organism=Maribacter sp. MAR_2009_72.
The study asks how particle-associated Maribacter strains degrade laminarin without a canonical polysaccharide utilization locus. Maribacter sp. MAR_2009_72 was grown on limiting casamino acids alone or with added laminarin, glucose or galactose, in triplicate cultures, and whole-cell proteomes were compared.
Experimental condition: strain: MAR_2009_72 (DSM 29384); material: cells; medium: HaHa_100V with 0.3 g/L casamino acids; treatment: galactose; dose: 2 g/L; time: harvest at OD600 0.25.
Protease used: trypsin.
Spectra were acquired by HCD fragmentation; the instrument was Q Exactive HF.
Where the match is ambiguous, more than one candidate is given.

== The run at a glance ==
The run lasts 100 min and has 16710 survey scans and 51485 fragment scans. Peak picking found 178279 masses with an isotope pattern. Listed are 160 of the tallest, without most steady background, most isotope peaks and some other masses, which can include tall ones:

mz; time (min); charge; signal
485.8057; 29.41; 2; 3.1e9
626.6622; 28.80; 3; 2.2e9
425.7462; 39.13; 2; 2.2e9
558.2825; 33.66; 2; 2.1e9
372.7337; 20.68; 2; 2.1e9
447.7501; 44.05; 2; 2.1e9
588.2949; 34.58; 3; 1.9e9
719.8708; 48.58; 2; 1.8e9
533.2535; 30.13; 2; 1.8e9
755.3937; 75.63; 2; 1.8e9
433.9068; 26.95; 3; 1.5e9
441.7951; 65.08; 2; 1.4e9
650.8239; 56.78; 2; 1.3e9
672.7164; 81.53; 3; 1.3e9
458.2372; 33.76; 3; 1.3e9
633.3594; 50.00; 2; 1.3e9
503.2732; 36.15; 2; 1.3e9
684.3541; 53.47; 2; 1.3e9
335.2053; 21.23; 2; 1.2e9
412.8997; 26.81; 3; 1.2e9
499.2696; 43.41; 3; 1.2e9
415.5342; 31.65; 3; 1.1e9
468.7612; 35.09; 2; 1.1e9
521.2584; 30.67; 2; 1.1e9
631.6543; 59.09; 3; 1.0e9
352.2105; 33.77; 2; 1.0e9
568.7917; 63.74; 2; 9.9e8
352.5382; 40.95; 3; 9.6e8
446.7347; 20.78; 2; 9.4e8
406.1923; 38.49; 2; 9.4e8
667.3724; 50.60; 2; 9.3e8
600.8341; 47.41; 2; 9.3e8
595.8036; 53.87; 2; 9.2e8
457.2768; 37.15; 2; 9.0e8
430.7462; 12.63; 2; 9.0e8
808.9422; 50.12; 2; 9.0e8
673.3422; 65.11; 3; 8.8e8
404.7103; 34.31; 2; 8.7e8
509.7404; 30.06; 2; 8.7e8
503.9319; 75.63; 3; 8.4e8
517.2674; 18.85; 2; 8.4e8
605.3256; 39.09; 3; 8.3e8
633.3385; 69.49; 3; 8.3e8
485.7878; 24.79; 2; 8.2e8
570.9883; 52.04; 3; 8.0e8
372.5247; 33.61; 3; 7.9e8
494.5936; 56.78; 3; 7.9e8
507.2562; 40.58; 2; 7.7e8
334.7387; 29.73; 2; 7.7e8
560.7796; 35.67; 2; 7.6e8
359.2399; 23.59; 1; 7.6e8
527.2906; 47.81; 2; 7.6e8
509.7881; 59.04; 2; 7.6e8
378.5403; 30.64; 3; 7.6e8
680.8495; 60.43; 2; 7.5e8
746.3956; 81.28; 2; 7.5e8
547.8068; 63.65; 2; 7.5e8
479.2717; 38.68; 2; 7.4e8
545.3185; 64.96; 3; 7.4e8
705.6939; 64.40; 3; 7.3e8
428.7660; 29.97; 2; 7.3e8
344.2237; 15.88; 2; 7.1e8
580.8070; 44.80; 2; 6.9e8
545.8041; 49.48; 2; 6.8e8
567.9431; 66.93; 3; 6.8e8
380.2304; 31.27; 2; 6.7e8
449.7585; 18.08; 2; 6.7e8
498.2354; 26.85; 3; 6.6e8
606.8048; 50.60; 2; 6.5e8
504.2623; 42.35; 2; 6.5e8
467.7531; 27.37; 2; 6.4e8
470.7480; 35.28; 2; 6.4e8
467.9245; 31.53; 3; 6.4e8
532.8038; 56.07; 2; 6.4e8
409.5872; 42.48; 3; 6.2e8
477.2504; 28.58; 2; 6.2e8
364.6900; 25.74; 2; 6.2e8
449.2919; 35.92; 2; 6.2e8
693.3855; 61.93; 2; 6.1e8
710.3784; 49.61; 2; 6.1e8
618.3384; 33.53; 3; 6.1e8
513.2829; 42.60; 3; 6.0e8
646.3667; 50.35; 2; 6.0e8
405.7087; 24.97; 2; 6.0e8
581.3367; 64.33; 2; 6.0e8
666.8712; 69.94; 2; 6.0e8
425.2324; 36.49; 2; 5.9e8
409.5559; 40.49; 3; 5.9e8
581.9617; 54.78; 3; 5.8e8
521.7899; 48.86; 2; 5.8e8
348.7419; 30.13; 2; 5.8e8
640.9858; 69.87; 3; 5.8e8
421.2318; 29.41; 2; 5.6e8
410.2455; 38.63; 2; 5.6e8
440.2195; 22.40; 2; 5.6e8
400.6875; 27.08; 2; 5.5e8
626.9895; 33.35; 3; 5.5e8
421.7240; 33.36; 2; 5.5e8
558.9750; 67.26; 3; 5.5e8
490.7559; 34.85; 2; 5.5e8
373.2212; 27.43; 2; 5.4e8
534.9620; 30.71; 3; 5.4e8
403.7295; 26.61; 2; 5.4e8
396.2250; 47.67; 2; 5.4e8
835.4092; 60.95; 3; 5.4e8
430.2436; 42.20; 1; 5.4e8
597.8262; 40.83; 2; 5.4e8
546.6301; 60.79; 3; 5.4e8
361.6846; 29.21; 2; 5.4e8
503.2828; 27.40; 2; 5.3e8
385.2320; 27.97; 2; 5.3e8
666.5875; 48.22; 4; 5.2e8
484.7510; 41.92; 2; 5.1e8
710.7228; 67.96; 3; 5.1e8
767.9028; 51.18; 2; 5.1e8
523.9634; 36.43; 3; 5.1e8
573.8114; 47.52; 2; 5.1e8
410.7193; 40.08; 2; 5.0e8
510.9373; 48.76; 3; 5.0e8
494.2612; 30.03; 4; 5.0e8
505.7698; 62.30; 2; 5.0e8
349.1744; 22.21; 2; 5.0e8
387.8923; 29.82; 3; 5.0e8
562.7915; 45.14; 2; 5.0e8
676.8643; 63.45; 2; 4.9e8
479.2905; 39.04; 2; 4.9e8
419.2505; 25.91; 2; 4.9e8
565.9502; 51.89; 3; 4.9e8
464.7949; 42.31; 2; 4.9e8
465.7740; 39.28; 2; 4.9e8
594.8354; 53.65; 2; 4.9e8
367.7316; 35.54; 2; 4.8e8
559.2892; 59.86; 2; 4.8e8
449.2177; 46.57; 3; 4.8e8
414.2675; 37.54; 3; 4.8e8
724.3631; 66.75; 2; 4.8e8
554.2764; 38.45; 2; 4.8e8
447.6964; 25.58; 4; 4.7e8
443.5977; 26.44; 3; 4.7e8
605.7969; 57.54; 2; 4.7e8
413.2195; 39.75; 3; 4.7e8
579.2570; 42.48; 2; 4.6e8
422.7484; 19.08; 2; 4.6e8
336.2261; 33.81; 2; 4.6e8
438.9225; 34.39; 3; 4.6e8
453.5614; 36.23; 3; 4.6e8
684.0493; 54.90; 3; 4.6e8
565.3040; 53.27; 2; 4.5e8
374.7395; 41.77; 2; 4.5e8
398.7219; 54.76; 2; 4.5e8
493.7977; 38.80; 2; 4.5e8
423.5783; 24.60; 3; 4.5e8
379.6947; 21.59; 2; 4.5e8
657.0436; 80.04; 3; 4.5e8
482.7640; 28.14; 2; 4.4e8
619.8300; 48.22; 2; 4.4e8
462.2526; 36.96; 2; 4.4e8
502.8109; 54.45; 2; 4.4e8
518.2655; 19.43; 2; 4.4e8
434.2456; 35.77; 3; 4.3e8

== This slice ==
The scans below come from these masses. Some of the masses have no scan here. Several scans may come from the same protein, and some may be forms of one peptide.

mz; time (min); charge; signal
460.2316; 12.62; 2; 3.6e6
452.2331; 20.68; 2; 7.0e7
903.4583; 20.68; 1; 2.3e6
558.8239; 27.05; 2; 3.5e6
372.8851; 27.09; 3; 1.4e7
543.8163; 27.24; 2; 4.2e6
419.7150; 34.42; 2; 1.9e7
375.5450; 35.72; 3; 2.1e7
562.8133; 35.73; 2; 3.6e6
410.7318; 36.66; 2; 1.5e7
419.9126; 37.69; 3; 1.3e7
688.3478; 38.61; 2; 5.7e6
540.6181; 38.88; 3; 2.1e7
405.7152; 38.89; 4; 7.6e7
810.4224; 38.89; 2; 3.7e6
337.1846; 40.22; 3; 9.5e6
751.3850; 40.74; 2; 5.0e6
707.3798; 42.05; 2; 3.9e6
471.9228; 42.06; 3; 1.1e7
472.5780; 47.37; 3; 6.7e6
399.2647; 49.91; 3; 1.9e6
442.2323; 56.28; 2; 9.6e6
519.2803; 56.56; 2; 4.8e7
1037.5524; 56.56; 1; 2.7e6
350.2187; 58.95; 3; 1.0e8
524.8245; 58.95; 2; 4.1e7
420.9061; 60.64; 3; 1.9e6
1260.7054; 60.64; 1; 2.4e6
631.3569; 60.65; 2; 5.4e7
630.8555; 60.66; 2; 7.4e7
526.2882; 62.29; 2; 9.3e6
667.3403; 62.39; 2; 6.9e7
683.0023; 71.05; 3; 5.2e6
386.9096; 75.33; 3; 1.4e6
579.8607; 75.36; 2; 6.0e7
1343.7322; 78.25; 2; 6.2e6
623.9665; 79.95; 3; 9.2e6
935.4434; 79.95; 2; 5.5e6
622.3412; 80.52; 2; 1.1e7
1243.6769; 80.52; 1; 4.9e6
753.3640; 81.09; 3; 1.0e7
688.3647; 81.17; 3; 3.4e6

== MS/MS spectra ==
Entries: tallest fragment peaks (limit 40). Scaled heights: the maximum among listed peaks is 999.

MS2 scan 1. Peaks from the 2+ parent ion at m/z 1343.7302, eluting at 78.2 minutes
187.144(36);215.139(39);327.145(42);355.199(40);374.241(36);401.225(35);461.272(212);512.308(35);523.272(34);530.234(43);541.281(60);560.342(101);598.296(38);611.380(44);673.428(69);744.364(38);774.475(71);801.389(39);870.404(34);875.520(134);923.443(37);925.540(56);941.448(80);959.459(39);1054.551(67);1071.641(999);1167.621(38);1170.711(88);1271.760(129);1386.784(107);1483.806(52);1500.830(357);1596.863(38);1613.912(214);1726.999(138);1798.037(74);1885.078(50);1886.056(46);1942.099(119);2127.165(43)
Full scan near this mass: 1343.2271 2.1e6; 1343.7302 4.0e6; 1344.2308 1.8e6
Ions assigned: 374.241 y3 +NLK, 461.272 y4 +S, 560.342 y5 +V, 673.428 y6 +L, 215.139 b2 +TI, 744.364 b7, 801.389 b8 +G, 541.281 b5-H2O, 598.296 b6-H2O, 1167.621 b12-H2O, 187.144 a2
Suggested sequence: TIWSAGQGVATIHNTLSVSSLVSNLK as its M+3 isotope - 85%; else anything else - 15%
Protein: Nitronate monooxygenase (V1I91_05230, A0ABU7IR81, Maribacter cobaltidurans)

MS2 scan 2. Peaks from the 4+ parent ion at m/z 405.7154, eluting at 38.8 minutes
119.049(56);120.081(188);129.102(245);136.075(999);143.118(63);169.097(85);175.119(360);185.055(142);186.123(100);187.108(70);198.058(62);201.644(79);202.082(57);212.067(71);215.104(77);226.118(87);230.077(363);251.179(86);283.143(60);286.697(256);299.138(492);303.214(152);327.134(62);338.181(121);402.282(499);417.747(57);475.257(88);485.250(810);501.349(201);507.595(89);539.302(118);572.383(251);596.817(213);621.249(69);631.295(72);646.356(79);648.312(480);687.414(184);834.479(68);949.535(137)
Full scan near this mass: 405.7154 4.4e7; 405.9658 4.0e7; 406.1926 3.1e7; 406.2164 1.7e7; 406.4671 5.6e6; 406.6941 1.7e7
Ions assigned: 175.119 y1 +R, 303.214 y2 +K, 402.282 y3 +V, 201.644 y3(2+), 501.349 y4 +V, 251.179 y4(2+), 572.383 y5 +A, 286.697 y5(2+), 687.414 y6 +D, 834.479 y7 +F, 417.747 y7(2+), 475.257 y8(2+) +D, 539.302 y9(2+) +K, 596.817 y10(2+) +D, 646.356 y11(2+) +V, 507.595 y13(3+) +DN, 215.104 b2 +VD, 187.108 a2, 202.082 internal DN-CO, 230.077 internal DN, 120.081 imm(F)
Suggested sequence: VDNVDKDFDAVVKR - 99%

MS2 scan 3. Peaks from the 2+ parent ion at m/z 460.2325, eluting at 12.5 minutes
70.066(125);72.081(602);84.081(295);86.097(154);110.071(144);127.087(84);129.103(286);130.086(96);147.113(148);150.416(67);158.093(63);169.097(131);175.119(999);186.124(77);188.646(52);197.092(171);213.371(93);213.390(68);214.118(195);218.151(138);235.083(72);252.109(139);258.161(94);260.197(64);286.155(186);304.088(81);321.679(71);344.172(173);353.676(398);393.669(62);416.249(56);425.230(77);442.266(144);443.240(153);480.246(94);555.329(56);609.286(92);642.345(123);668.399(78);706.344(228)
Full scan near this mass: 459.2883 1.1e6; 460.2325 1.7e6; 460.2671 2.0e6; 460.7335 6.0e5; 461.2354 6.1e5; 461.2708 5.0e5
Ions assigned: 147.113 y1 +K, 480.246 y4 +VM[Oxidation]S, 609.286 y5 +E, 706.344 y6 +P, 353.676 y6(2+), 214.118 b2 +VN, 129.103 y1-H2O, 130.086 y1-NH3, 416.249 y4-CH4SO, 642.345 y6-CH4SO, 321.679 y6-CH4SO(2+), 197.092 b2-NH3, 186.124 a2, 70.066 imm(P), 72.081 imm(V), 84.081 imm(K-NH3)
Suggested sequence: VNPEVM[Oxidation]SK - 98%

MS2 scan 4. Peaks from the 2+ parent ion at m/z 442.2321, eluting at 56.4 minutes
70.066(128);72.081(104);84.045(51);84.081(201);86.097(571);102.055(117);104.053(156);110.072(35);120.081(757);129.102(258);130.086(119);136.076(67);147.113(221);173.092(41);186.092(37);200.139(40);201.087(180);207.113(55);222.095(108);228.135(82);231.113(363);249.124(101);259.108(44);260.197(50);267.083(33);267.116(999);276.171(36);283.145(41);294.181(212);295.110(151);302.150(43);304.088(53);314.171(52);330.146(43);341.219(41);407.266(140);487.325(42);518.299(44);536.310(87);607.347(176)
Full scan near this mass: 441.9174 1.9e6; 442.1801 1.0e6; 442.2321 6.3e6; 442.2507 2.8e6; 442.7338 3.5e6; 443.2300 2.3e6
Ions assigned: 147.113 y1 +K, 294.181 y2 +F, 407.266 y3 +L, 536.310 y4 +E, 607.347 y5 +A, 129.102 y1-H2O, 130.086 y1-NH3, 276.171 y2-H2O, 518.299 y4-H2O, 259.108 b2-H2O, 330.146 b3-H2O, 102.055 a1, 249.124 a2, 173.092 internal AE-CO, 201.087 internal AE, 314.171 internal AEL, 84.045 imm(E-H2O), 84.081 imm(K-NH3), 86.097 imm(L/I), 120.081 imm(F)
Suggested sequence: EFAELFK - 95%

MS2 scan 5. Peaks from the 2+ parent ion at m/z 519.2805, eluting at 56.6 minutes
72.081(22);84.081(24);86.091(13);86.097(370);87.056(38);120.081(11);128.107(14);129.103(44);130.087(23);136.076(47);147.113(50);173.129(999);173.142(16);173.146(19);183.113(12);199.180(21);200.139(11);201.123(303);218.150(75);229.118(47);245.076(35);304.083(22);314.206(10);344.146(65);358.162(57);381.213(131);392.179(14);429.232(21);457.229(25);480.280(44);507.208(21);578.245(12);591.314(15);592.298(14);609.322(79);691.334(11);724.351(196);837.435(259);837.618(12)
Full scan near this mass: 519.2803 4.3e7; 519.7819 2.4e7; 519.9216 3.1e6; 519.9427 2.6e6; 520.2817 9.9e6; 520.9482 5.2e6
Ions assigned: 147.113 y1 +K, 218.150 y2 +A, 381.213 y3 +Y, 480.280 y4 +V, 609.322 y5 +E, 724.351 y6 +D, 837.435 y7 +L, 201.123 b2 +SL, 314.206 b3 +L, 429.232 b4 +D, 129.103 y1-H2O, 130.087 y1-NH3, 200.139 y2-H2O, 591.314 y5-H2O, 592.298 y5-NH3, 183.113 b2-H2O, 173.129 a2, 229.118 internal LD, 245.076 internal DE, 344.146 internal DEV, 358.162 internal LDE, 392.179 internal EVY, 457.229 internal LDEV, 507.208 internal DEVY, 72.081 imm(V), 84.081 imm(K-NH3), 86.097 imm(L/I), 136.076 imm(Y)
Suggested sequence: SLLDEVYAK - 99%

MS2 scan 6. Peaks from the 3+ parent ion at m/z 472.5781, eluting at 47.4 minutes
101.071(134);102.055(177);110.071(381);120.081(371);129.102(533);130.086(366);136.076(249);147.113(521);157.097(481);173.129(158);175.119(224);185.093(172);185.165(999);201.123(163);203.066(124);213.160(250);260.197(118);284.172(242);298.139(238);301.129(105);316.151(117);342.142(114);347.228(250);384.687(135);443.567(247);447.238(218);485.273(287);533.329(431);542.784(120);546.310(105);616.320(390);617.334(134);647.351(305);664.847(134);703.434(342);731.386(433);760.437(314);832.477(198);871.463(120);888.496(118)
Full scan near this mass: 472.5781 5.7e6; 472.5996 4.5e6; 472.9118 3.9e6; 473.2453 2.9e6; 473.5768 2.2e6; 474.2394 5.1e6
Ions assigned: 147.113 y1 +K, 260.197 y2 +I, 347.228 y3 +S, 533.329 y5 +SV, 703.434 y7 +GI, 832.477 y8 +E, 485.273 y9(2+) +H, 542.784 y10(2+) +D, 616.320 y11(2+) +F, 664.847 y12(2+) +P, 443.567 y12(3+), 185.093 b2 +SP, 129.102 y1-H2O, 130.086 y1-NH3, 157.097 a2, 173.129 internal IS-CO, 201.123 internal IS, 102.055 imm(E), 110.071 imm(H), 120.081 imm(F)
Suggested sequence: SPFDHEGISVSIK - 99%

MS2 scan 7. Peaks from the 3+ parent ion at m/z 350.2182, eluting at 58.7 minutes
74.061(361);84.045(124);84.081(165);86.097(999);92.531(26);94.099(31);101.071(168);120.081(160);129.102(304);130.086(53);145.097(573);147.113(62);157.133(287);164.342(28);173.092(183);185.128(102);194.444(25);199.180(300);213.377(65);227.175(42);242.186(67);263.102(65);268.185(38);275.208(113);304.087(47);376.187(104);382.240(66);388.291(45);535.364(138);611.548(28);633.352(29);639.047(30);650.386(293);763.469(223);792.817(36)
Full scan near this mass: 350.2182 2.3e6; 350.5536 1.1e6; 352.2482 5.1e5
Ions assigned: 147.113 y1 +K, 74.061 y1(2+), 275.208 y2 +K, 388.291 y3 +L, 535.364 y4 +F, 268.185 y4(2+), 650.386 y5 +D, 763.469 y6 +L, 382.240 y6(2+), 173.092 b2 +TA, 129.102 y1-H2O, 130.086 y1-NH3, 633.352 y5-NH3, 145.097 a2, 157.133 internal AL-CO, 185.128 internal AL, 199.180 internal LL-CO, 227.175 internal LL, 242.186 internal LK, 263.102 internal DF, 376.187 internal LDF, 84.081 imm(K-NH3), 86.097 imm(L/I), 120.081 imm(F)
Suggested sequence: TALLDFLKK - 99%

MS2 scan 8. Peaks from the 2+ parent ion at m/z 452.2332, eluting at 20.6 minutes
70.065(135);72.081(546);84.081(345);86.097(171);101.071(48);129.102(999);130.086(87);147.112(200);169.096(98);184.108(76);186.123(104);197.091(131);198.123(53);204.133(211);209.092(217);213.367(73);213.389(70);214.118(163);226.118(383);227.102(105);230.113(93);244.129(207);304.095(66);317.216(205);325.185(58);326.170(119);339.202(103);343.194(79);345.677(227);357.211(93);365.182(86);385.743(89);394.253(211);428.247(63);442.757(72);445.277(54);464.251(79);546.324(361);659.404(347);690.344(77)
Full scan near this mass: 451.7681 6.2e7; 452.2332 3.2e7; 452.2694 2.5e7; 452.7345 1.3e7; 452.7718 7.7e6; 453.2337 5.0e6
Compared with scan 3, this peptide measures about 16.00 Da lighter. The peaks in common include that scan's b2 and y1. Shifted by that mass, divided by the ion's charge: that scan's y4 to 464.251, y6 to 690.344, y6(2+) to 345.677.
Ions assigned: 147.112 y1 +K, 365.182 y3 +MS, 464.251 y4 +V, 690.344 y6 +PE, 345.677 y6(2+), 214.118 b2 +VN, 129.102 y1-H2O, 130.086 y1-NH3, 197.091 b2-NH3, 186.123 a2, 326.170 internal PEV, 70.065 imm(P), 72.081 imm(V), 84.081 imm(K-NH3)
Suggested sequence: VNPEVMSK - 99%

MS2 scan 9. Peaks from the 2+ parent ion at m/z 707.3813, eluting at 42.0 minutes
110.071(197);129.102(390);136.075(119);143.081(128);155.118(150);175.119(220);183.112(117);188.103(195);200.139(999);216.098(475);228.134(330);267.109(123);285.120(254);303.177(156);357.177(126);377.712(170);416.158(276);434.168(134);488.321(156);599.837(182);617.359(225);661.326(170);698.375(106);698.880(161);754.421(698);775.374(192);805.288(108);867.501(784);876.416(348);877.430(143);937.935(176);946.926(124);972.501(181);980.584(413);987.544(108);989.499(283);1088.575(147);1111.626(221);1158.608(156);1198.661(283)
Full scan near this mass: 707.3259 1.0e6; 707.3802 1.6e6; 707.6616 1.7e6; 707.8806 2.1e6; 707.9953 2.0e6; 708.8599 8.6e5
Ions assigned: 175.119 y1 +R, 488.321 y4 +ITV, 617.359 y5 +E, 754.421 y6 +H, 377.712 y6(2+), 867.501 y7 +I, 980.584 y8 +I, 1111.626 y9 +M, 1198.661 y10 +S, 599.837 y10(2+), 216.098 b2 +NT, 434.168 b4 +SM, 285.120 b3-H2O, 416.158 b4-H2O, 188.103 a2, 698.375 precursor-H2O(2+), 267.109 internal HE, 110.071 imm(H), 698.880 precursor-H2O(2+) isotope
Suggested sequence: NTSMIIHEITVR - 99%
Looks chimeric with: NIEMYDHEVITNTQEQR/3 at m/z 707.33, with 228.134 b2, 303.177 y2, 357.177 b3, 661.326 y5, 876.416 y7, 989.499 y8, 1088.575 y9

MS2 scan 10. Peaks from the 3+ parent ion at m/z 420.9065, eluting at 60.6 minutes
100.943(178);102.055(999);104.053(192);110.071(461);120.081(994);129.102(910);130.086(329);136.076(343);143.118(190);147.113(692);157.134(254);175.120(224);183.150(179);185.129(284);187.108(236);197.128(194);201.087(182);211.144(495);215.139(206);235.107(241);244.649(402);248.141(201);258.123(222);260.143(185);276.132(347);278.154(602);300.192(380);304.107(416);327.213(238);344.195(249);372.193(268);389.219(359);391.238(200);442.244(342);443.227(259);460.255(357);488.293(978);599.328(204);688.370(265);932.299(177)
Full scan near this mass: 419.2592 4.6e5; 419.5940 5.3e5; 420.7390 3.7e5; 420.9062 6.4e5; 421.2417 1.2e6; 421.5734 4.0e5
Ions assigned: 147.113 y1 +K, 278.154 y2 +M, 391.238 y3 +L, 488.293 y4 +P, 244.649 y4(2+), 688.370 y6 +AE, 276.132 b2 +QF, 389.219 b3 +I, 460.255 b4 +A, 129.102 y1-H2O, 130.086 y1-NH3, 260.143 y2-H2O, 599.328 y5-H2O, 258.123 b2-H2O, 372.193 b3-NH3, 442.244 b4-H2O, 443.227 b4-NH3, 248.141 a2, 157.134 internal IA-CO, 183.150 internal PL-CO, 185.129 internal IA, 201.087 internal AE, 211.144 internal PL, 102.055 imm(E), 104.053 imm(M), 120.081 imm(F)
Suggested sequence: QFIALAEPLMK - 99%

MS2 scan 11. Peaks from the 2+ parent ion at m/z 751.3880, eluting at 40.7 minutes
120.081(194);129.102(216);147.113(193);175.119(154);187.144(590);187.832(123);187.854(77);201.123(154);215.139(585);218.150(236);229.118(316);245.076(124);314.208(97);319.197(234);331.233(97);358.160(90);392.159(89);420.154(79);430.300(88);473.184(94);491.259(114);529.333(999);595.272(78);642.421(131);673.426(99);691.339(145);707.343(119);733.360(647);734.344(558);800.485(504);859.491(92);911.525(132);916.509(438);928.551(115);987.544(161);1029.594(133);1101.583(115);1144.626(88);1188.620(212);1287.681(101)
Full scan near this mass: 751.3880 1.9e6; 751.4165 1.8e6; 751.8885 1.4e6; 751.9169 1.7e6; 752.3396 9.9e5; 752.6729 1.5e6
Ions assigned: 147.113 y1 +K, 218.150 y2 +A, 319.197 y3 +T, 529.333 y5 +PI, 642.421 y6 +I, 800.485 y8 +GT, 928.551 y9 +Q, 1029.594 y10 +T, 1144.626 y11 +D, 229.118 b2 +LD, 358.160 b3 +E, 473.184 b4 +D, 129.102 y1-H2O, 911.525 y9-NH3, 201.123 a2
Suggested sequence: LDEDTQGTIPITAK - 99%
Looks chimeric with: TIVSNAGGEGSVVIAK/2 at m/z 751.41, with 215.139 b2, 314.208 b3, 331.233 y3, 430.300 y4, 673.426 y7, 859.491 y9, 916.509 y10, 987.544 y11, 1101.583 y12, 1188.620 y13, 1287.681 y14

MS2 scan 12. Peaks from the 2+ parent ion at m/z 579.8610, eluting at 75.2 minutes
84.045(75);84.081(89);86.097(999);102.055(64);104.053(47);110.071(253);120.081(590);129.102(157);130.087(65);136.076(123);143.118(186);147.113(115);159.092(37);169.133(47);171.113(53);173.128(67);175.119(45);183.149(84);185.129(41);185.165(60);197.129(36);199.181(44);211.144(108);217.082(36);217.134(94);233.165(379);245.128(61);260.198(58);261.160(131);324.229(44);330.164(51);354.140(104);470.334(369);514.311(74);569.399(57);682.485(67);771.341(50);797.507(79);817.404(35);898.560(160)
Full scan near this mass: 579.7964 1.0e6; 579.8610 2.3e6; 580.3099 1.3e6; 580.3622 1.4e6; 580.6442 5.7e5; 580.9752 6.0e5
Ions assigned: 147.113 y1 +K, 260.198 y2 +I, 470.334 y4 +PL, 569.399 y5 +V, 682.485 y6 +L, 797.507 y7 +D, 898.560 y8 +T, 261.160 b2 +LF, 129.102 y1-H2O, 130.087 y1-NH3, 514.311 y9-H2O(2+), 233.165 a2, 169.133 internal VP-CO, 183.149 internal PL-CO, 197.129 internal VP, 211.144 internal PL, 217.082 internal TD, 324.229 internal PLI, 330.164 internal TDL, 84.081 imm(K-NH3), 86.097 imm(L/I), 120.081 imm(F)
Suggested sequence: LFTDLVPLIK - 99%

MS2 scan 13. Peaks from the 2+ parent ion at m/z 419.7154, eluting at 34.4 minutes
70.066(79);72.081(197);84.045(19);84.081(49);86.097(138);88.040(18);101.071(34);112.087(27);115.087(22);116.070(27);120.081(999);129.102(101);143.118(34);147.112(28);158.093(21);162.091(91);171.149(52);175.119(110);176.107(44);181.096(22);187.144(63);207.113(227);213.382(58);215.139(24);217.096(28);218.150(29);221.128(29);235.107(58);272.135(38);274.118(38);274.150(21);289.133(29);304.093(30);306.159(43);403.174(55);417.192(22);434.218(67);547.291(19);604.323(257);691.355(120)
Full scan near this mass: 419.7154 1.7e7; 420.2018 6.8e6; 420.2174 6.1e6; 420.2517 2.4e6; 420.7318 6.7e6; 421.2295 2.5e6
Ions assigned: 175.119 y1 +R, 306.159 y2 +M, 434.218 y3 +Q, 604.323 y5 +GL, 691.355 y6 +S, 235.107 b2 +FS, 158.093 y1-NH3, 289.133 y2-NH3, 417.192 y3-NH3, 217.096 b2-H2O, 274.118 b3-H2O, 207.113 a2, 84.045 imm(Q-NH3), 86.097 imm(L/I), 101.071 imm(Q), 112.087 imm(R-NH3), 120.081 imm(F)
Suggested sequence: FSGLQMR - 95%
Protein: Damage-inducible protein DinB (CJ263_09355, A0A223V4U3, Maribacter cobaltidurans)

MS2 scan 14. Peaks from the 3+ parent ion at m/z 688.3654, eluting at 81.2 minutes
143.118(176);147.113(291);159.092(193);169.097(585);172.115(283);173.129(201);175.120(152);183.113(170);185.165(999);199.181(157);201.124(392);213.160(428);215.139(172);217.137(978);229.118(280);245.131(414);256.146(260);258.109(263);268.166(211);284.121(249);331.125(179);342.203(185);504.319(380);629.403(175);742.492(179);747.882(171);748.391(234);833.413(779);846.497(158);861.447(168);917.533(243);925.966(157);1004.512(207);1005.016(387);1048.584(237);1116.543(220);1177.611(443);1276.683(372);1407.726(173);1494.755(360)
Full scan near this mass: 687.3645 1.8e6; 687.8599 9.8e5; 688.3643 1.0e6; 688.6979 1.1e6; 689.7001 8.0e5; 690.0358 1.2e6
Ions assigned: 147.113 y1 +K, 846.497 y7, 917.533 y8 +A, 1177.611 y10 +EM, 1276.683 y11 +V, 1407.726 y12 +M, 1494.755 y13 +S, 747.882 y13(2+), 861.447 y16(2+) +GAV, 925.966 y17(2+) +E, 213.160 b2 +IV, 342.203 b3 +E, 185.165 a2, 258.109 internal EGA
Suggested sequence: IVEGAVSMVEMALEELSKK - 99%

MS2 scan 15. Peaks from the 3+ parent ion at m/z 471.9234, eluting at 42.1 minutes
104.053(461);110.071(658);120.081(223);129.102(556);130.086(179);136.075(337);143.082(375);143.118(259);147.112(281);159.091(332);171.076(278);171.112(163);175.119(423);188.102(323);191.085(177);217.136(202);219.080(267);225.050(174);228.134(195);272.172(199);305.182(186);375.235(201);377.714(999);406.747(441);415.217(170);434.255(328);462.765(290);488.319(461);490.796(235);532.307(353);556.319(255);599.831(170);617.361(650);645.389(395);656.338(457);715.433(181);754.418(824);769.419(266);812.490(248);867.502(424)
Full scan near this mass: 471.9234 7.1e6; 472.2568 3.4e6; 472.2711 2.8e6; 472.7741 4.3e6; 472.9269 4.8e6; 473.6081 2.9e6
The same neutral mass as scan 9, in a different charge state and at about the same time. Shared peaks include that scan's y1, y4, y5, y6, y6(2+), y7 and y10(2+).
Ions assigned: 175.119 y1 +R, 375.235 y3 +TV, 488.319 y4 +I, 617.361 y5 +E, 754.418 y6 +H, 377.714 y6(2+), 867.502 y7 +I, 434.255 y7(2+), 490.796 y8(2+) +I, 556.319 y9(2+) +M, 599.831 y10(2+) +S, 188.102 a2, 191.085 internal SM-CO, 219.080 internal SM, 104.053 imm(M), 110.071 imm(H)
Suggested sequence: NTSMIIHEITVR - 99%

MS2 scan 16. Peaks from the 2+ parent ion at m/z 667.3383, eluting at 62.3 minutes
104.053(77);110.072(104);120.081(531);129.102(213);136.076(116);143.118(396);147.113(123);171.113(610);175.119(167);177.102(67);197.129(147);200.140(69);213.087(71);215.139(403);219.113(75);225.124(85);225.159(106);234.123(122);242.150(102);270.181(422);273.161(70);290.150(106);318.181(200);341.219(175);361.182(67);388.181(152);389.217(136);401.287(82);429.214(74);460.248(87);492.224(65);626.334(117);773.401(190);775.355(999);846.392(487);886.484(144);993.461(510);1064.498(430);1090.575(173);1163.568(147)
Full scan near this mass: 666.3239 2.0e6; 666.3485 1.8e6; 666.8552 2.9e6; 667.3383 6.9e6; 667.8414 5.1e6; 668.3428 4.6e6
Ions assigned: 175.119 y1 +R, 492.224 y4 +GME, 775.355 y6 +PW, 388.181 y6(2+), 846.392 y7 +A, 993.461 y8 +F, 1064.498 y9 +A, 1163.568 y10 +V, 171.113 b2 +AV, 270.181 b3 +V, 341.219 b4 +A, 143.118 a2, 219.113 internal AF, 290.150 internal AFA, 318.181 internal VAF, 389.217 internal VAFA, 104.053 imm(M), 120.081 imm(F)
Suggested sequence: AVVAFAPWGMER - 99%

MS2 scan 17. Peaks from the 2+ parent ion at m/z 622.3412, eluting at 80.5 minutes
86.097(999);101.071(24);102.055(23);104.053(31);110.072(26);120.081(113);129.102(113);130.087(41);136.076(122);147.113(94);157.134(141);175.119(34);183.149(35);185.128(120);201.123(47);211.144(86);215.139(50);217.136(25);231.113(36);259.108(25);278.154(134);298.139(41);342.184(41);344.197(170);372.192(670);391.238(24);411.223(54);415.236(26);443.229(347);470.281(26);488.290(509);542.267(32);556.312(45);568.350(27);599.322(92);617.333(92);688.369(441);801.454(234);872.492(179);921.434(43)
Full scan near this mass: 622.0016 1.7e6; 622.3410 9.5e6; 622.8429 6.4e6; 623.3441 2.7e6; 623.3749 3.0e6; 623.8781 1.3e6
Relative to scan 10, the neutral mass is about 17.03 Da lighter. Recurring here: scan 10's y1, y2, y3, y4 and y6. Shifted by that mass: scan 10's b2 to 259.108, b3 to 372.192, b4 to 443.229.
Ions assigned: 147.113 y1 +K, 278.154 y2 +M, 391.238 y3 +L, 488.290 y4 +P, 617.333 y5 +E, 688.369 y6 +A, 801.454 y7 +L, 872.492 y8 +A, 259.108 b2 +[Gln->pyro-Glu]-QF, 372.192 b3 +I, 443.229 b4 +A, 556.312 b5 +L, 129.102 y1-H2O, 130.087 y1-NH3, 470.281 y4-H2O, 599.322 y5-H2O, 231.113 a2, 344.197 a3, 415.236 a4, 157.134 internal IA-CO, 183.149 internal PL-CO, 185.128 internal IA, 211.144 internal PL, 298.139 internal AEP, 342.184 internal PLM, 411.223 internal LAEP, 86.097 imm(L/I), 101.071 imm(Q), 102.055 imm(E), 104.053 imm(M), 120.081 imm(F)
Suggested sequence: [Gln->pyro-Glu]-QFIALAEPLMK - 99%

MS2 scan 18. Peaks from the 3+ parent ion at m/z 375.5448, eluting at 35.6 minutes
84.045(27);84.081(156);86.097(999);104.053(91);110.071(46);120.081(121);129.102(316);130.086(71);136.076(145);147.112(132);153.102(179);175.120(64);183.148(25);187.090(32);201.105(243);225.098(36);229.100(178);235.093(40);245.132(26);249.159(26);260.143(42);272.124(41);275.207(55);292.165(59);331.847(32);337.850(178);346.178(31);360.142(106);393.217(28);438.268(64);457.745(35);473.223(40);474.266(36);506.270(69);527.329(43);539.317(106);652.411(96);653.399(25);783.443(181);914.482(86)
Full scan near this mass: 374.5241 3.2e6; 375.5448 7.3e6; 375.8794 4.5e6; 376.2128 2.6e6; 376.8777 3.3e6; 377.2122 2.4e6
Ions assigned: 147.112 y1 +K, 275.207 y2 +K, 438.268 y3 +Y, 539.317 y4 +T, 783.443 y6 +MI, 914.482 y7 +M, 457.745 y7(2+), 506.270 y8(2+) +P, 337.850 y8(3+), 473.223 b4, 129.102 y1-H2O, 130.086 y1-NH3, 183.148 a2, 201.105 internal PM-CO, 229.100 internal PM, 245.132 internal MI, 292.165 internal YK, 346.178 internal MIT, 360.142 internal PMM, 84.081 imm(K-NH3), 86.097 imm(L/I), 104.053 imm(M), 136.076 imm(Y)
Suggested sequence: IPMMITYKK - 99%

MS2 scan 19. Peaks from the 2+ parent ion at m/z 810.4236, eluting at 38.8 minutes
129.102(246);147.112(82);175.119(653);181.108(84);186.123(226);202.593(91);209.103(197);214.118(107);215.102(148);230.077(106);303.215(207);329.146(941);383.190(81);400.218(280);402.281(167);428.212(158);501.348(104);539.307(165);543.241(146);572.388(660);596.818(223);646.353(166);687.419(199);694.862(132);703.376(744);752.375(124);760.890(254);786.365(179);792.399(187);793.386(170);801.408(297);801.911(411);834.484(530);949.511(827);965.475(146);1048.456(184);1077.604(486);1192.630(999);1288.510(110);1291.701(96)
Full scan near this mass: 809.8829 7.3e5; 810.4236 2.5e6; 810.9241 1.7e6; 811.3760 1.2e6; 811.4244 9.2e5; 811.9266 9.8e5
Same neutral mass as scan 2, in a different charge state and at about the same time. Recurring here: scan 2's y3, y4, y5, y6, y7, y9(2+), y10(2+) and y11(2+).
Ions assigned: 175.119 y1 +R, 303.215 y2 +K, 402.281 y3 +V, 501.348 y4 +V, 572.388 y5 +A, 687.419 y6 +D, 834.484 y7 +F, 949.511 y8 +D, 1077.604 y9 +K, 539.307 y9(2+), 1192.630 y10 +D, 596.818 y10(2+), 1291.701 y11 +V, 646.353 y11(2+), 703.376 y12(2+) +N, 760.890 y13(2+) +D, 215.102 b2 +VD, 329.146 b3 +N, 428.212 b4 +V, 543.241 b5 +D, 786.365 b7 +KD, 1048.456 b9 +FD, 694.862 y12-NH3(2+), 752.375 y13-NH3(2+), 400.218 a4, 801.408 precursor-H2O(2+), 801.911 precursor-NH3(2+), 186.123 internal NV-CO, 214.118 internal NV, 230.077 internal DN
Suggested sequence: VDNVDKDFDAVVKR - 99%

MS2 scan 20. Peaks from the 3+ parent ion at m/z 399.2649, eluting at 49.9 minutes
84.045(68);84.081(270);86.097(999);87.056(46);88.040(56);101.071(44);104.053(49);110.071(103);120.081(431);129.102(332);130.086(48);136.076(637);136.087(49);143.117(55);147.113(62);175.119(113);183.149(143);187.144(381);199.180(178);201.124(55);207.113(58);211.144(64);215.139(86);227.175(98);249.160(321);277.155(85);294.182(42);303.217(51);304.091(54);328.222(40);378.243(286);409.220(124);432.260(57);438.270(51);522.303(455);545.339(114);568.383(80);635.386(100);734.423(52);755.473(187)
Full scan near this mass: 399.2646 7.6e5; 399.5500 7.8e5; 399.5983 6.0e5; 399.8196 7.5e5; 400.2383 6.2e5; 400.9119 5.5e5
Ions assigned: 175.119 y1 +R, 303.217 y2 +K, 432.260 y3 +E, 545.339 y4 +I, 755.473 y6 +PI, 378.243 y6(2+), 215.139 b2 +TL, 328.222 b3 +I, 187.144 a2, 84.045 imm(E-H2O), 84.081 imm(K-NH3), 86.097 imm(L/I)
Suggested sequence: TLILPIIEKR - 99%

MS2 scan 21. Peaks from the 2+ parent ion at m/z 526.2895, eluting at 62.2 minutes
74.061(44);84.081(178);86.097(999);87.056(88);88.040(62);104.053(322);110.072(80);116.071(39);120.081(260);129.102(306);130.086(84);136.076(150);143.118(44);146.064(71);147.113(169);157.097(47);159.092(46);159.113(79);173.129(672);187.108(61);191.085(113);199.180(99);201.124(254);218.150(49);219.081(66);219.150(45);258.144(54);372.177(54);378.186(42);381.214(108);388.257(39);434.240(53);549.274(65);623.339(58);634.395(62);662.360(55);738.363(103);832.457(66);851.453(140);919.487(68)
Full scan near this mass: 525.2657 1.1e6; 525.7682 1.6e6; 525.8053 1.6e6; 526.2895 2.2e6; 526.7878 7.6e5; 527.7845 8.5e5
Against scan 5, the neutral mass is about 14.02 Da heavier. Shared peaks include that scan's b2, y1, y2 and y3. Shifted by that mass: scan 5's y5 to 623.339, y6 to 738.363, y7 to 851.453.
Ions assigned: 147.113 y1 +K, 218.150 y2 +A, 381.214 y3 +Y, 623.339 y5 +E[Methyl]V, 738.363 y6 +D, 851.453 y7 +L, 201.124 b2 +SL, 129.102 y1-H2O, 130.086 y1-NH3, 173.129 a2, 372.177 internal LDE[Methyl], 84.081 imm(K-NH3), 86.097 imm(L/I), 88.040 imm(D), 136.076 imm(Y)
Suggested sequence: SLLDE[Methyl]VYAK - 85%; else anything else - 15%

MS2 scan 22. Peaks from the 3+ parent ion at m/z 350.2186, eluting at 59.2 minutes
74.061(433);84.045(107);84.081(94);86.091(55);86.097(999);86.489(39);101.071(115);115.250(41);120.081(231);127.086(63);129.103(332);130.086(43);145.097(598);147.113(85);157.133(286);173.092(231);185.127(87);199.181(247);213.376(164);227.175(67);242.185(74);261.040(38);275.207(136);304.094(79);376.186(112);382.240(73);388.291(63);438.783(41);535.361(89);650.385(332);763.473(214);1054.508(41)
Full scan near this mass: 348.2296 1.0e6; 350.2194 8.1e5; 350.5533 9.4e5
Same precursor as scan 7. Shared peaks include that scan's y1, y1(2+), y2, y3, y4, y5, y6 and y6(2+).
Ions assigned: 147.113 y1 +K, 74.061 y1(2+), 275.207 y2 +K, 388.291 y3 +L, 535.361 y4 +F, 650.385 y5 +D, 763.473 y6 +L, 382.240 y6(2+), 438.783 y7(2+) +L, 173.092 b2 +TA, 129.103 y1-H2O, 130.086 y1-NH3, 145.097 a2, 157.133 internal AL-CO, 185.127 internal AL, 199.181 internal LL-CO, 227.175 internal LL, 242.185 internal LK, 376.186 internal LDF, 84.081 imm(K-NH3), 86.097 imm(L/I), 120.081 imm(F)
Suggested sequence: TALLDFLKK - 99%

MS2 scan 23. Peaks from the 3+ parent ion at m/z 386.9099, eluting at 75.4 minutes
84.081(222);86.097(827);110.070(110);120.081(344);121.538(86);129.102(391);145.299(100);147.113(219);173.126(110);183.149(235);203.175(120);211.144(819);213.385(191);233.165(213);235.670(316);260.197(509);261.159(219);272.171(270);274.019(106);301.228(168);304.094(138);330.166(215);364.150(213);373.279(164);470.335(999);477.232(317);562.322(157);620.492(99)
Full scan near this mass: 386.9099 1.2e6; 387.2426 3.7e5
Same neutral mass as scan 12, at another charge and at about the same time. Recurring here: scan 12's b2, y1, y2 and y4.
Ions assigned: 147.113 y1 +K, 260.197 y2 +I, 373.279 y3 +L, 470.335 y4 +P, 235.670 y4(2+), 261.159 b2 +LF, 477.232 b4 +TD, 129.102 y1-H2O, 233.165 a2, 183.149 internal PL-CO, 211.144 internal PL, 330.166 internal TDL, 364.150 internal FTD, 84.081 imm(K-NH3), 86.097 imm(L/I), 120.081 imm(F)
Suggested sequence: LFTDLVPLIK - 99%

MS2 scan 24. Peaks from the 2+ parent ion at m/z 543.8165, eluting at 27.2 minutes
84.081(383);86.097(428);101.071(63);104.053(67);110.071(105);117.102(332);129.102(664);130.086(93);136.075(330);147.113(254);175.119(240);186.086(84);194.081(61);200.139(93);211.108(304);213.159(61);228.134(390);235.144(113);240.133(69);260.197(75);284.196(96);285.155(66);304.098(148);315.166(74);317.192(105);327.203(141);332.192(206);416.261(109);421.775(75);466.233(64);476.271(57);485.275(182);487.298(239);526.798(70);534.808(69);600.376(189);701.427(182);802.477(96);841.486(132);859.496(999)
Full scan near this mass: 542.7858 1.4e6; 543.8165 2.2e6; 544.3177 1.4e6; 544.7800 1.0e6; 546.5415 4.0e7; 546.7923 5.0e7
Ions assigned: 175.119 y1 +R, 317.192 y3 +AA, 416.261 y4 +V, 487.298 y5 +A, 600.376 y6 +L, 701.427 y7 +T, 802.477 y8 +T, 859.496 y9 +G, 228.134 b2 +VQ, 285.155 b3 +G, 485.275 y10-H2O(2+), 211.108 b2-NH3, 200.139 a2, 534.808 precursor-H2O(2+), 186.086 internal QG, 284.196 internal LAV, 86.097 imm(L/I), 101.071 imm(Q)
Suggested sequence: VQGTTLAVAAR - 99%

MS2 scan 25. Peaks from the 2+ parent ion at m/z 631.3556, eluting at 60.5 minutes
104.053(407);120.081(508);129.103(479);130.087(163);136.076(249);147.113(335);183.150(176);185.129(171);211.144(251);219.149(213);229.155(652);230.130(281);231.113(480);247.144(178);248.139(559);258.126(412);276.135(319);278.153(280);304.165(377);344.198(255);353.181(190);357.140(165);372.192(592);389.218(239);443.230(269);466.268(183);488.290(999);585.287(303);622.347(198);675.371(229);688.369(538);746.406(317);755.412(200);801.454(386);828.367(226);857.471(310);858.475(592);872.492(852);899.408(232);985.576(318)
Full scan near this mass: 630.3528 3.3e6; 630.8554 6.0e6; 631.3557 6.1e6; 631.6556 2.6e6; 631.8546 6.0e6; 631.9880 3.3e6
Ions assigned: 147.113 y1 +K, 278.153 y2 +M, 488.290 y4 +PL, 688.369 y6 +AE, 801.454 y7 +L, 872.492 y8 +A, 985.576 y9 +I, 276.135 b2 +QF, 389.218 b3 +I, 129.103 y1-H2O, 130.087 y1-NH3, 258.126 b2-H2O, 372.192 b3-NH3, 443.230 b4-NH3, 755.412 b7-H2O, 248.139 a2, 622.347 precursor-NH3(2+), 183.150 internal PL-CO, 185.129 internal IA, 211.144 internal PL, 104.053 imm(M), 120.081 imm(F)
Suggested sequence: QFIALAEPLMK as its M+1 isotope - 99%

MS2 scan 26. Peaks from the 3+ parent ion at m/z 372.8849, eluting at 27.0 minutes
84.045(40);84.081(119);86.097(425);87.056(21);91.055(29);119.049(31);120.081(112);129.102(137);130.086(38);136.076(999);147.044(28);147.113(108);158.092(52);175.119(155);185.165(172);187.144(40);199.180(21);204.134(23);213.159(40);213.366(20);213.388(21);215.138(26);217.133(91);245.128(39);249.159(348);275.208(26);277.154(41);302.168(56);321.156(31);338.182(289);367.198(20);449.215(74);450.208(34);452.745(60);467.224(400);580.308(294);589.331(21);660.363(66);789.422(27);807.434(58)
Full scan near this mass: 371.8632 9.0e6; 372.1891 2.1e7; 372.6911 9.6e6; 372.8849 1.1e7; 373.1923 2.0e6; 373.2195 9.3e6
Ions assigned: 147.113 y1 +K, 275.208 y2 +K, 589.331 y5 +ENA, 660.363 y6 +A, 807.434 y7 +F, 452.745 y8(2+) +P, 302.168 y8(3+), 213.159 b2 +LV, 129.102 y1-H2O, 130.086 y1-NH3, 789.422 y7-H2O, 185.165 a2, 84.045 imm(E-H2O), 84.081 imm(K-NH3), 86.097 imm(L/I), 87.056 imm(N), 120.081 imm(F)
Suggested sequence: LVPFAENAKK - 99%

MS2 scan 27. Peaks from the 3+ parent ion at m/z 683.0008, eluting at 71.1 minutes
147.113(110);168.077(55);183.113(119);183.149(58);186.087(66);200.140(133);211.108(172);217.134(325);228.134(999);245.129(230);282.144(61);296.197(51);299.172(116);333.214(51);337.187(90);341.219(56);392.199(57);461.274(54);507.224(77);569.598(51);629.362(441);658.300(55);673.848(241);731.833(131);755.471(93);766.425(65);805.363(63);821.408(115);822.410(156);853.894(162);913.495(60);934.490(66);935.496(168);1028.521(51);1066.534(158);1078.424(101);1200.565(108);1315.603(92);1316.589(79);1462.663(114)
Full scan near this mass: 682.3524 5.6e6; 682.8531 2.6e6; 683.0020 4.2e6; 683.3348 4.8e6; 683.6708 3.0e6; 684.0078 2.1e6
Ions assigned: 147.113 y1 +K, 461.274 y4 +SNI, 629.362 y6 +PA, 766.425 y7 +H, 913.495 y8 +F, 1028.521 y9 +D, 1200.565 y11 +GD, 1315.603 y12 +D, 658.300 y12(2+), 1462.663 y13 +F, 731.833 y13(2+), 805.363 y14(2+) +F, 853.894 y15(2+) +P, 569.598 y15(3+), 228.134 b2 +LN, 341.219 b3 +I, 211.108 b2-NH3, 200.140 a2, 217.134 internal PF-CO, 245.129 internal PF, 392.199 internal PFF, 507.224 internal PFFD
Suggested sequence: LNIPFFDGDDFHPASNIK - 99%
Looks chimeric with: QGIMLDLMESVK/2 at m/z 682.35, with 186.087 b2, 299.172 b3, 333.214 y3, 821.408 y7, 934.490 y8

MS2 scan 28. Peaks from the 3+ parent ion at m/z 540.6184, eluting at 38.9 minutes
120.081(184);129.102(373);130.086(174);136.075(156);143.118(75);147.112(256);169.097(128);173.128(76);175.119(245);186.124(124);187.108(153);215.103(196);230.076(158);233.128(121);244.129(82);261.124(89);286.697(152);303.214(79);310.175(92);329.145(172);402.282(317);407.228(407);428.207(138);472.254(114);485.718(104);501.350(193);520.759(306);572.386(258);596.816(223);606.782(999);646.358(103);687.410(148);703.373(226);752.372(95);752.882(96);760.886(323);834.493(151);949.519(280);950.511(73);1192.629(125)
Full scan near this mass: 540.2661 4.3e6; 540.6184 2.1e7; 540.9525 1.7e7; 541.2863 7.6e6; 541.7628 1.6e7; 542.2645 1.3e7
The same neutral mass as scan 19, in a different charge state and at about the same time. Recurring here: that scan's y4, y5, y6, y10, y10(2+), y11(2+), y12(2+) and y13(2+).
Ions assigned: 175.119 y1 +R, 303.214 y2 +K, 402.282 y3 +V, 501.350 y4 +V, 572.386 y5 +A, 286.697 y5(2+), 687.410 y6 +D, 1192.629 y10, 596.816 y10(2+), 646.358 y11(2+) +V, 703.373 y12(2+) +N, 760.886 y13(2+) +D, 215.103 b2 +VD, 329.145 b3 +N, 752.372 y13-NH3(2+), 187.108 a2, 230.076 internal DN, 244.129 internal DK, 120.081 imm(F)
Suggested sequence: VDNVDKDFDAVVKR - 99%

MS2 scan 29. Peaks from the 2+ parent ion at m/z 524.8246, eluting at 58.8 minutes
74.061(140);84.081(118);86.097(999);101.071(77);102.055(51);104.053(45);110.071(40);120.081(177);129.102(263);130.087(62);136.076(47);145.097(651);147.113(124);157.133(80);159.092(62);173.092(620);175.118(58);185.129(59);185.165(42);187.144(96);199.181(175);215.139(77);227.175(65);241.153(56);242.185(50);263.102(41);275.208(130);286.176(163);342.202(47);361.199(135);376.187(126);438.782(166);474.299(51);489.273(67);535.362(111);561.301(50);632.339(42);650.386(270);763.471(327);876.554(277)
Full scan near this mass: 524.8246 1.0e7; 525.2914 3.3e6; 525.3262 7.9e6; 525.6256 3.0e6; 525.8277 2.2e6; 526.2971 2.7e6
Same neutral mass as scan 22, in a different charge state and at about the same time. The peaks in common include that scan's b2, y1, y2, y4, y5, y6 and y7(2+).
Ions assigned: 147.113 y1 +K, 275.208 y2 +K, 535.362 y4 +FL, 650.386 y5 +D, 763.471 y6 +L, 876.554 y7 +L, 438.782 y7(2+), 474.299 y8(2+) +A, 173.092 b2 +TA, 286.176 b3 +L, 129.102 y1-H2O, 130.087 y1-NH3, 74.061 a1, 145.097 a2, 157.133 internal AL-CO, 185.129 internal AL, 199.181 internal LL-CO, 227.175 internal LL, 242.185 internal LK, 263.102 internal DF, 342.202 internal LLD, 376.187 internal LDF, 489.273 internal LLDF, 84.081 imm(K-NH3), 86.097 imm(L/I), 120.081 imm(F)
Suggested sequence: TALLDFLKK - 99%

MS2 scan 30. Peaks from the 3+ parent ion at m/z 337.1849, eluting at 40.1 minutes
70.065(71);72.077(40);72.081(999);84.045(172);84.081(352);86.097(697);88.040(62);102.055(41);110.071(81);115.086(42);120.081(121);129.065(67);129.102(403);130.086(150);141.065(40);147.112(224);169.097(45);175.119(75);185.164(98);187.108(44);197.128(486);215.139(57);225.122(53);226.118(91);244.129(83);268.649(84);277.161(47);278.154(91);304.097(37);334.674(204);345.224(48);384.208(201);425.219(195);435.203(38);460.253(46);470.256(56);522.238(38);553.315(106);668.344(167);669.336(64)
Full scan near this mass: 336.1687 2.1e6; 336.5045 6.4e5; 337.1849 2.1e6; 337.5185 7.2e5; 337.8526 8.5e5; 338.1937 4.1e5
Ions assigned: 147.112 y1 +K, 278.154 y2 +M, 425.219 y3 +F, 553.315 y4 +K, 277.161 y4(2+), 668.344 y5 +D, 334.674 y5(2+), 384.208 y6(2+) +V, 129.102 y1-H2O, 130.086 y1-NH3, 268.649 y4-NH3(2+), 225.122 b2-H2O, 102.055 a1, 215.139 a2, 244.129 internal DK, 522.238 internal DKFM, 72.081 imm(V), 84.045 imm(E-H2O), 84.081 imm(K-NH3), 86.097 imm(L/I), 88.040 imm(D), 120.081 imm(F)
Suggested sequence: ELVDKFMK - 85%; else EIVDKFMK - 15%
The I/L forms fit the peaks equally well.
Protein: Damage-inducible protein DinB (CJ263_09355, A0A223V4U3, Maribacter cobaltidurans)

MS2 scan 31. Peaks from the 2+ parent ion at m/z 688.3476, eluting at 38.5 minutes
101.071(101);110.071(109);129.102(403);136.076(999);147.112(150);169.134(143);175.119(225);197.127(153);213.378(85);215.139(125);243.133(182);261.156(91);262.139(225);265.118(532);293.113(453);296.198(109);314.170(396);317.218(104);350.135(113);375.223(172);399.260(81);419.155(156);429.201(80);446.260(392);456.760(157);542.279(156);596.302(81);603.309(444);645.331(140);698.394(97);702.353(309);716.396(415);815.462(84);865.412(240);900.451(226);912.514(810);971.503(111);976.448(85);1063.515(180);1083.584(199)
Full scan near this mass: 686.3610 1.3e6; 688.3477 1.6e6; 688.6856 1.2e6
Ions assigned: 147.112 y1 +K, 317.218 y3 +GI, 603.309 y6 +GND, 716.396 y7 +I, 815.462 y8 +V, 912.514 y9 +P, 456.760 y9(2+), 1083.584 y11 +GN, 293.113 b2 +YE, 350.135 b3 +G, 129.102 y1-H2O, 265.118 a2, 169.134 internal PV-CO, 197.127 internal PV, 596.302 internal PVIGND, 136.076 imm(Y)
Suggested sequence: YEGNPVIGNDGIK - 99%

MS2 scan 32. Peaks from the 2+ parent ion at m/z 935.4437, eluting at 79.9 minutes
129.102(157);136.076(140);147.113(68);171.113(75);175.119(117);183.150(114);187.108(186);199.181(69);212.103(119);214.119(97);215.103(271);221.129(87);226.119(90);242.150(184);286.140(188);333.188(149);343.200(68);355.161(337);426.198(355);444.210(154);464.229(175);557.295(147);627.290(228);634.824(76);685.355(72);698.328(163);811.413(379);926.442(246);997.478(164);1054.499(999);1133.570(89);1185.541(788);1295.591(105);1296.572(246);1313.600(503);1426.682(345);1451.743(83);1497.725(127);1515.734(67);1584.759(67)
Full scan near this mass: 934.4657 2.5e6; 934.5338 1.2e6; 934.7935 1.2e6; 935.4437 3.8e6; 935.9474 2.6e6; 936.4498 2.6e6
Ions assigned: 175.119 y1 +R, 333.188 y3 +GT, 464.229 y4 +M, 627.290 y5 +Y, 698.328 y6 +A, 811.413 y7 +L, 926.442 y8 +D, 997.478 y9 +A, 1054.499 y10 +G, 1185.541 y11 +M, 1313.600 y12 +Q, 1426.682 y13 +L, 1497.725 y14 +A, 1584.759 y15 +S, 215.103 b2 +DV, 286.140 b3 +A, 444.210 b5 +SA, 557.295 b6 +L, 685.355 b7 +Q, 1295.591 y12-H2O, 1296.572 y12-NH3, 355.161 b4-H2O, 426.198 b5-H2O, 187.108 a2, 171.113 internal VA, 242.150 internal LQ, 343.200 internal ASAL, 136.076 imm(Y)
Suggested sequence: DVASALQMGADLAYMGTR - 99%
Protein: Nitronate monooxygenase (V1I91_05230, A0ABU7IR81, Maribacter cobaltidurans)

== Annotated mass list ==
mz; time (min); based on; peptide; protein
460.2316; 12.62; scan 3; VNPEVM[Oxidation]SK; -
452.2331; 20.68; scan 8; VNPEVMSK; -
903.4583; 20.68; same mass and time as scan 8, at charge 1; VNPEVMSK; -
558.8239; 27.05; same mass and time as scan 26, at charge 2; LVPFAENAKK; -
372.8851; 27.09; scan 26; LVPFAENAKK; -
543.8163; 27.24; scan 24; VQGTTLAVAAR; -
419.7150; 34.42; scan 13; FSGLQMR; Damage-inducible protein DinB (A0A223V4U3)
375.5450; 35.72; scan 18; IPMMITYKK; -
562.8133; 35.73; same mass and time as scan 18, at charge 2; IPMMITYKK; -
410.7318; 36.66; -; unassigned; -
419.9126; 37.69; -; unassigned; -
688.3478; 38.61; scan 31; YEGNPVIGNDGIK; -
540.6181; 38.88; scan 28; VDNVDKDFDAVVKR; -
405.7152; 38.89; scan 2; VDNVDKDFDAVVKR; -
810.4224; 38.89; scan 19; VDNVDKDFDAVVKR; -
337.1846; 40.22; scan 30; ELVDKFMK; Damage-inducible protein DinB (A0A223V4U3)
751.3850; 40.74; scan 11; LDEDTQGTIPITAK; -
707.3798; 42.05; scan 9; NTSMIIHEITVR; -
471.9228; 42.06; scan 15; NTSMIIHEITVR; -
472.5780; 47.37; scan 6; SPFDHEGISVSIK; -
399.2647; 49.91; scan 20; TLILPIIEKR; -
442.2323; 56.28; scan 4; EFAELFK; -
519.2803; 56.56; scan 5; SLLDEVYAK; -
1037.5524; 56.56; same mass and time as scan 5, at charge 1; SLLDEVYAK; -
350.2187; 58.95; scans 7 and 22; TALLDFLKK; -
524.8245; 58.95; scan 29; TALLDFLKK; -
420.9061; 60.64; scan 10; QFIALAEPLMK; -
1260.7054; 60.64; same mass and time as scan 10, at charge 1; QFIALAEPLMK; -
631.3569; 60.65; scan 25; QFIALAEPLMK as its M+1 isotope; -
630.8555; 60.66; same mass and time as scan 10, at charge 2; QFIALAEPLMK; -
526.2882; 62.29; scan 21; SLLDE[Methyl]VYAK; -
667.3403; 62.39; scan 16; AVVAFAPWGMER; -
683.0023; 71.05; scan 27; LNIPFFDGDDFHPASNIK; -
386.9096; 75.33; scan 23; LFTDLVPLIK; -
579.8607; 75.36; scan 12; LFTDLVPLIK; -
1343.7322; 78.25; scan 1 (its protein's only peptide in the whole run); TIWSAGQGVATIHNTLSVSSLVSNLK as its M+3 isotope; Nitronate monooxygenase (A0ABU7IR81) (rests on one peptide)
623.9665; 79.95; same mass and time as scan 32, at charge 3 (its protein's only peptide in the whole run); DVASALQMGADLAYMGTR; Nitronate monooxygenase (A0ABU7IR81) (rests on one peptide)
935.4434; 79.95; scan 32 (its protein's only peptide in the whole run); DVASALQMGADLAYMGTR; Nitronate monooxygenase (A0ABU7IR81) (rests on one peptide)
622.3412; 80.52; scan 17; [Gln->pyro-Glu]-QFIALAEPLMK; -
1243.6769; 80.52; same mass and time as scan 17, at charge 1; [Gln->pyro-Glu]-QFIALAEPLMK; -
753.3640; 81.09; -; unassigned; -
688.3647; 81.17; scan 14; IVEGAVSMVEMALEELSKK; -

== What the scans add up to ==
- Scans 1 and 32: 2 peptides of Nitronate monooxygenase (V1I91_05230, A0ABU7IR81, Maribacter cobaltidurans). These scans cover residues 189-206 and 280-305 of its 324 residues.
- Scans 13 and 30: 2 peptides of Damage-inducible protein DinB (CJ263_09355, A0A223V4U3, Maribacter cobaltidurans). These scans cover residues 58-64 and 68-75 of its 161 residues.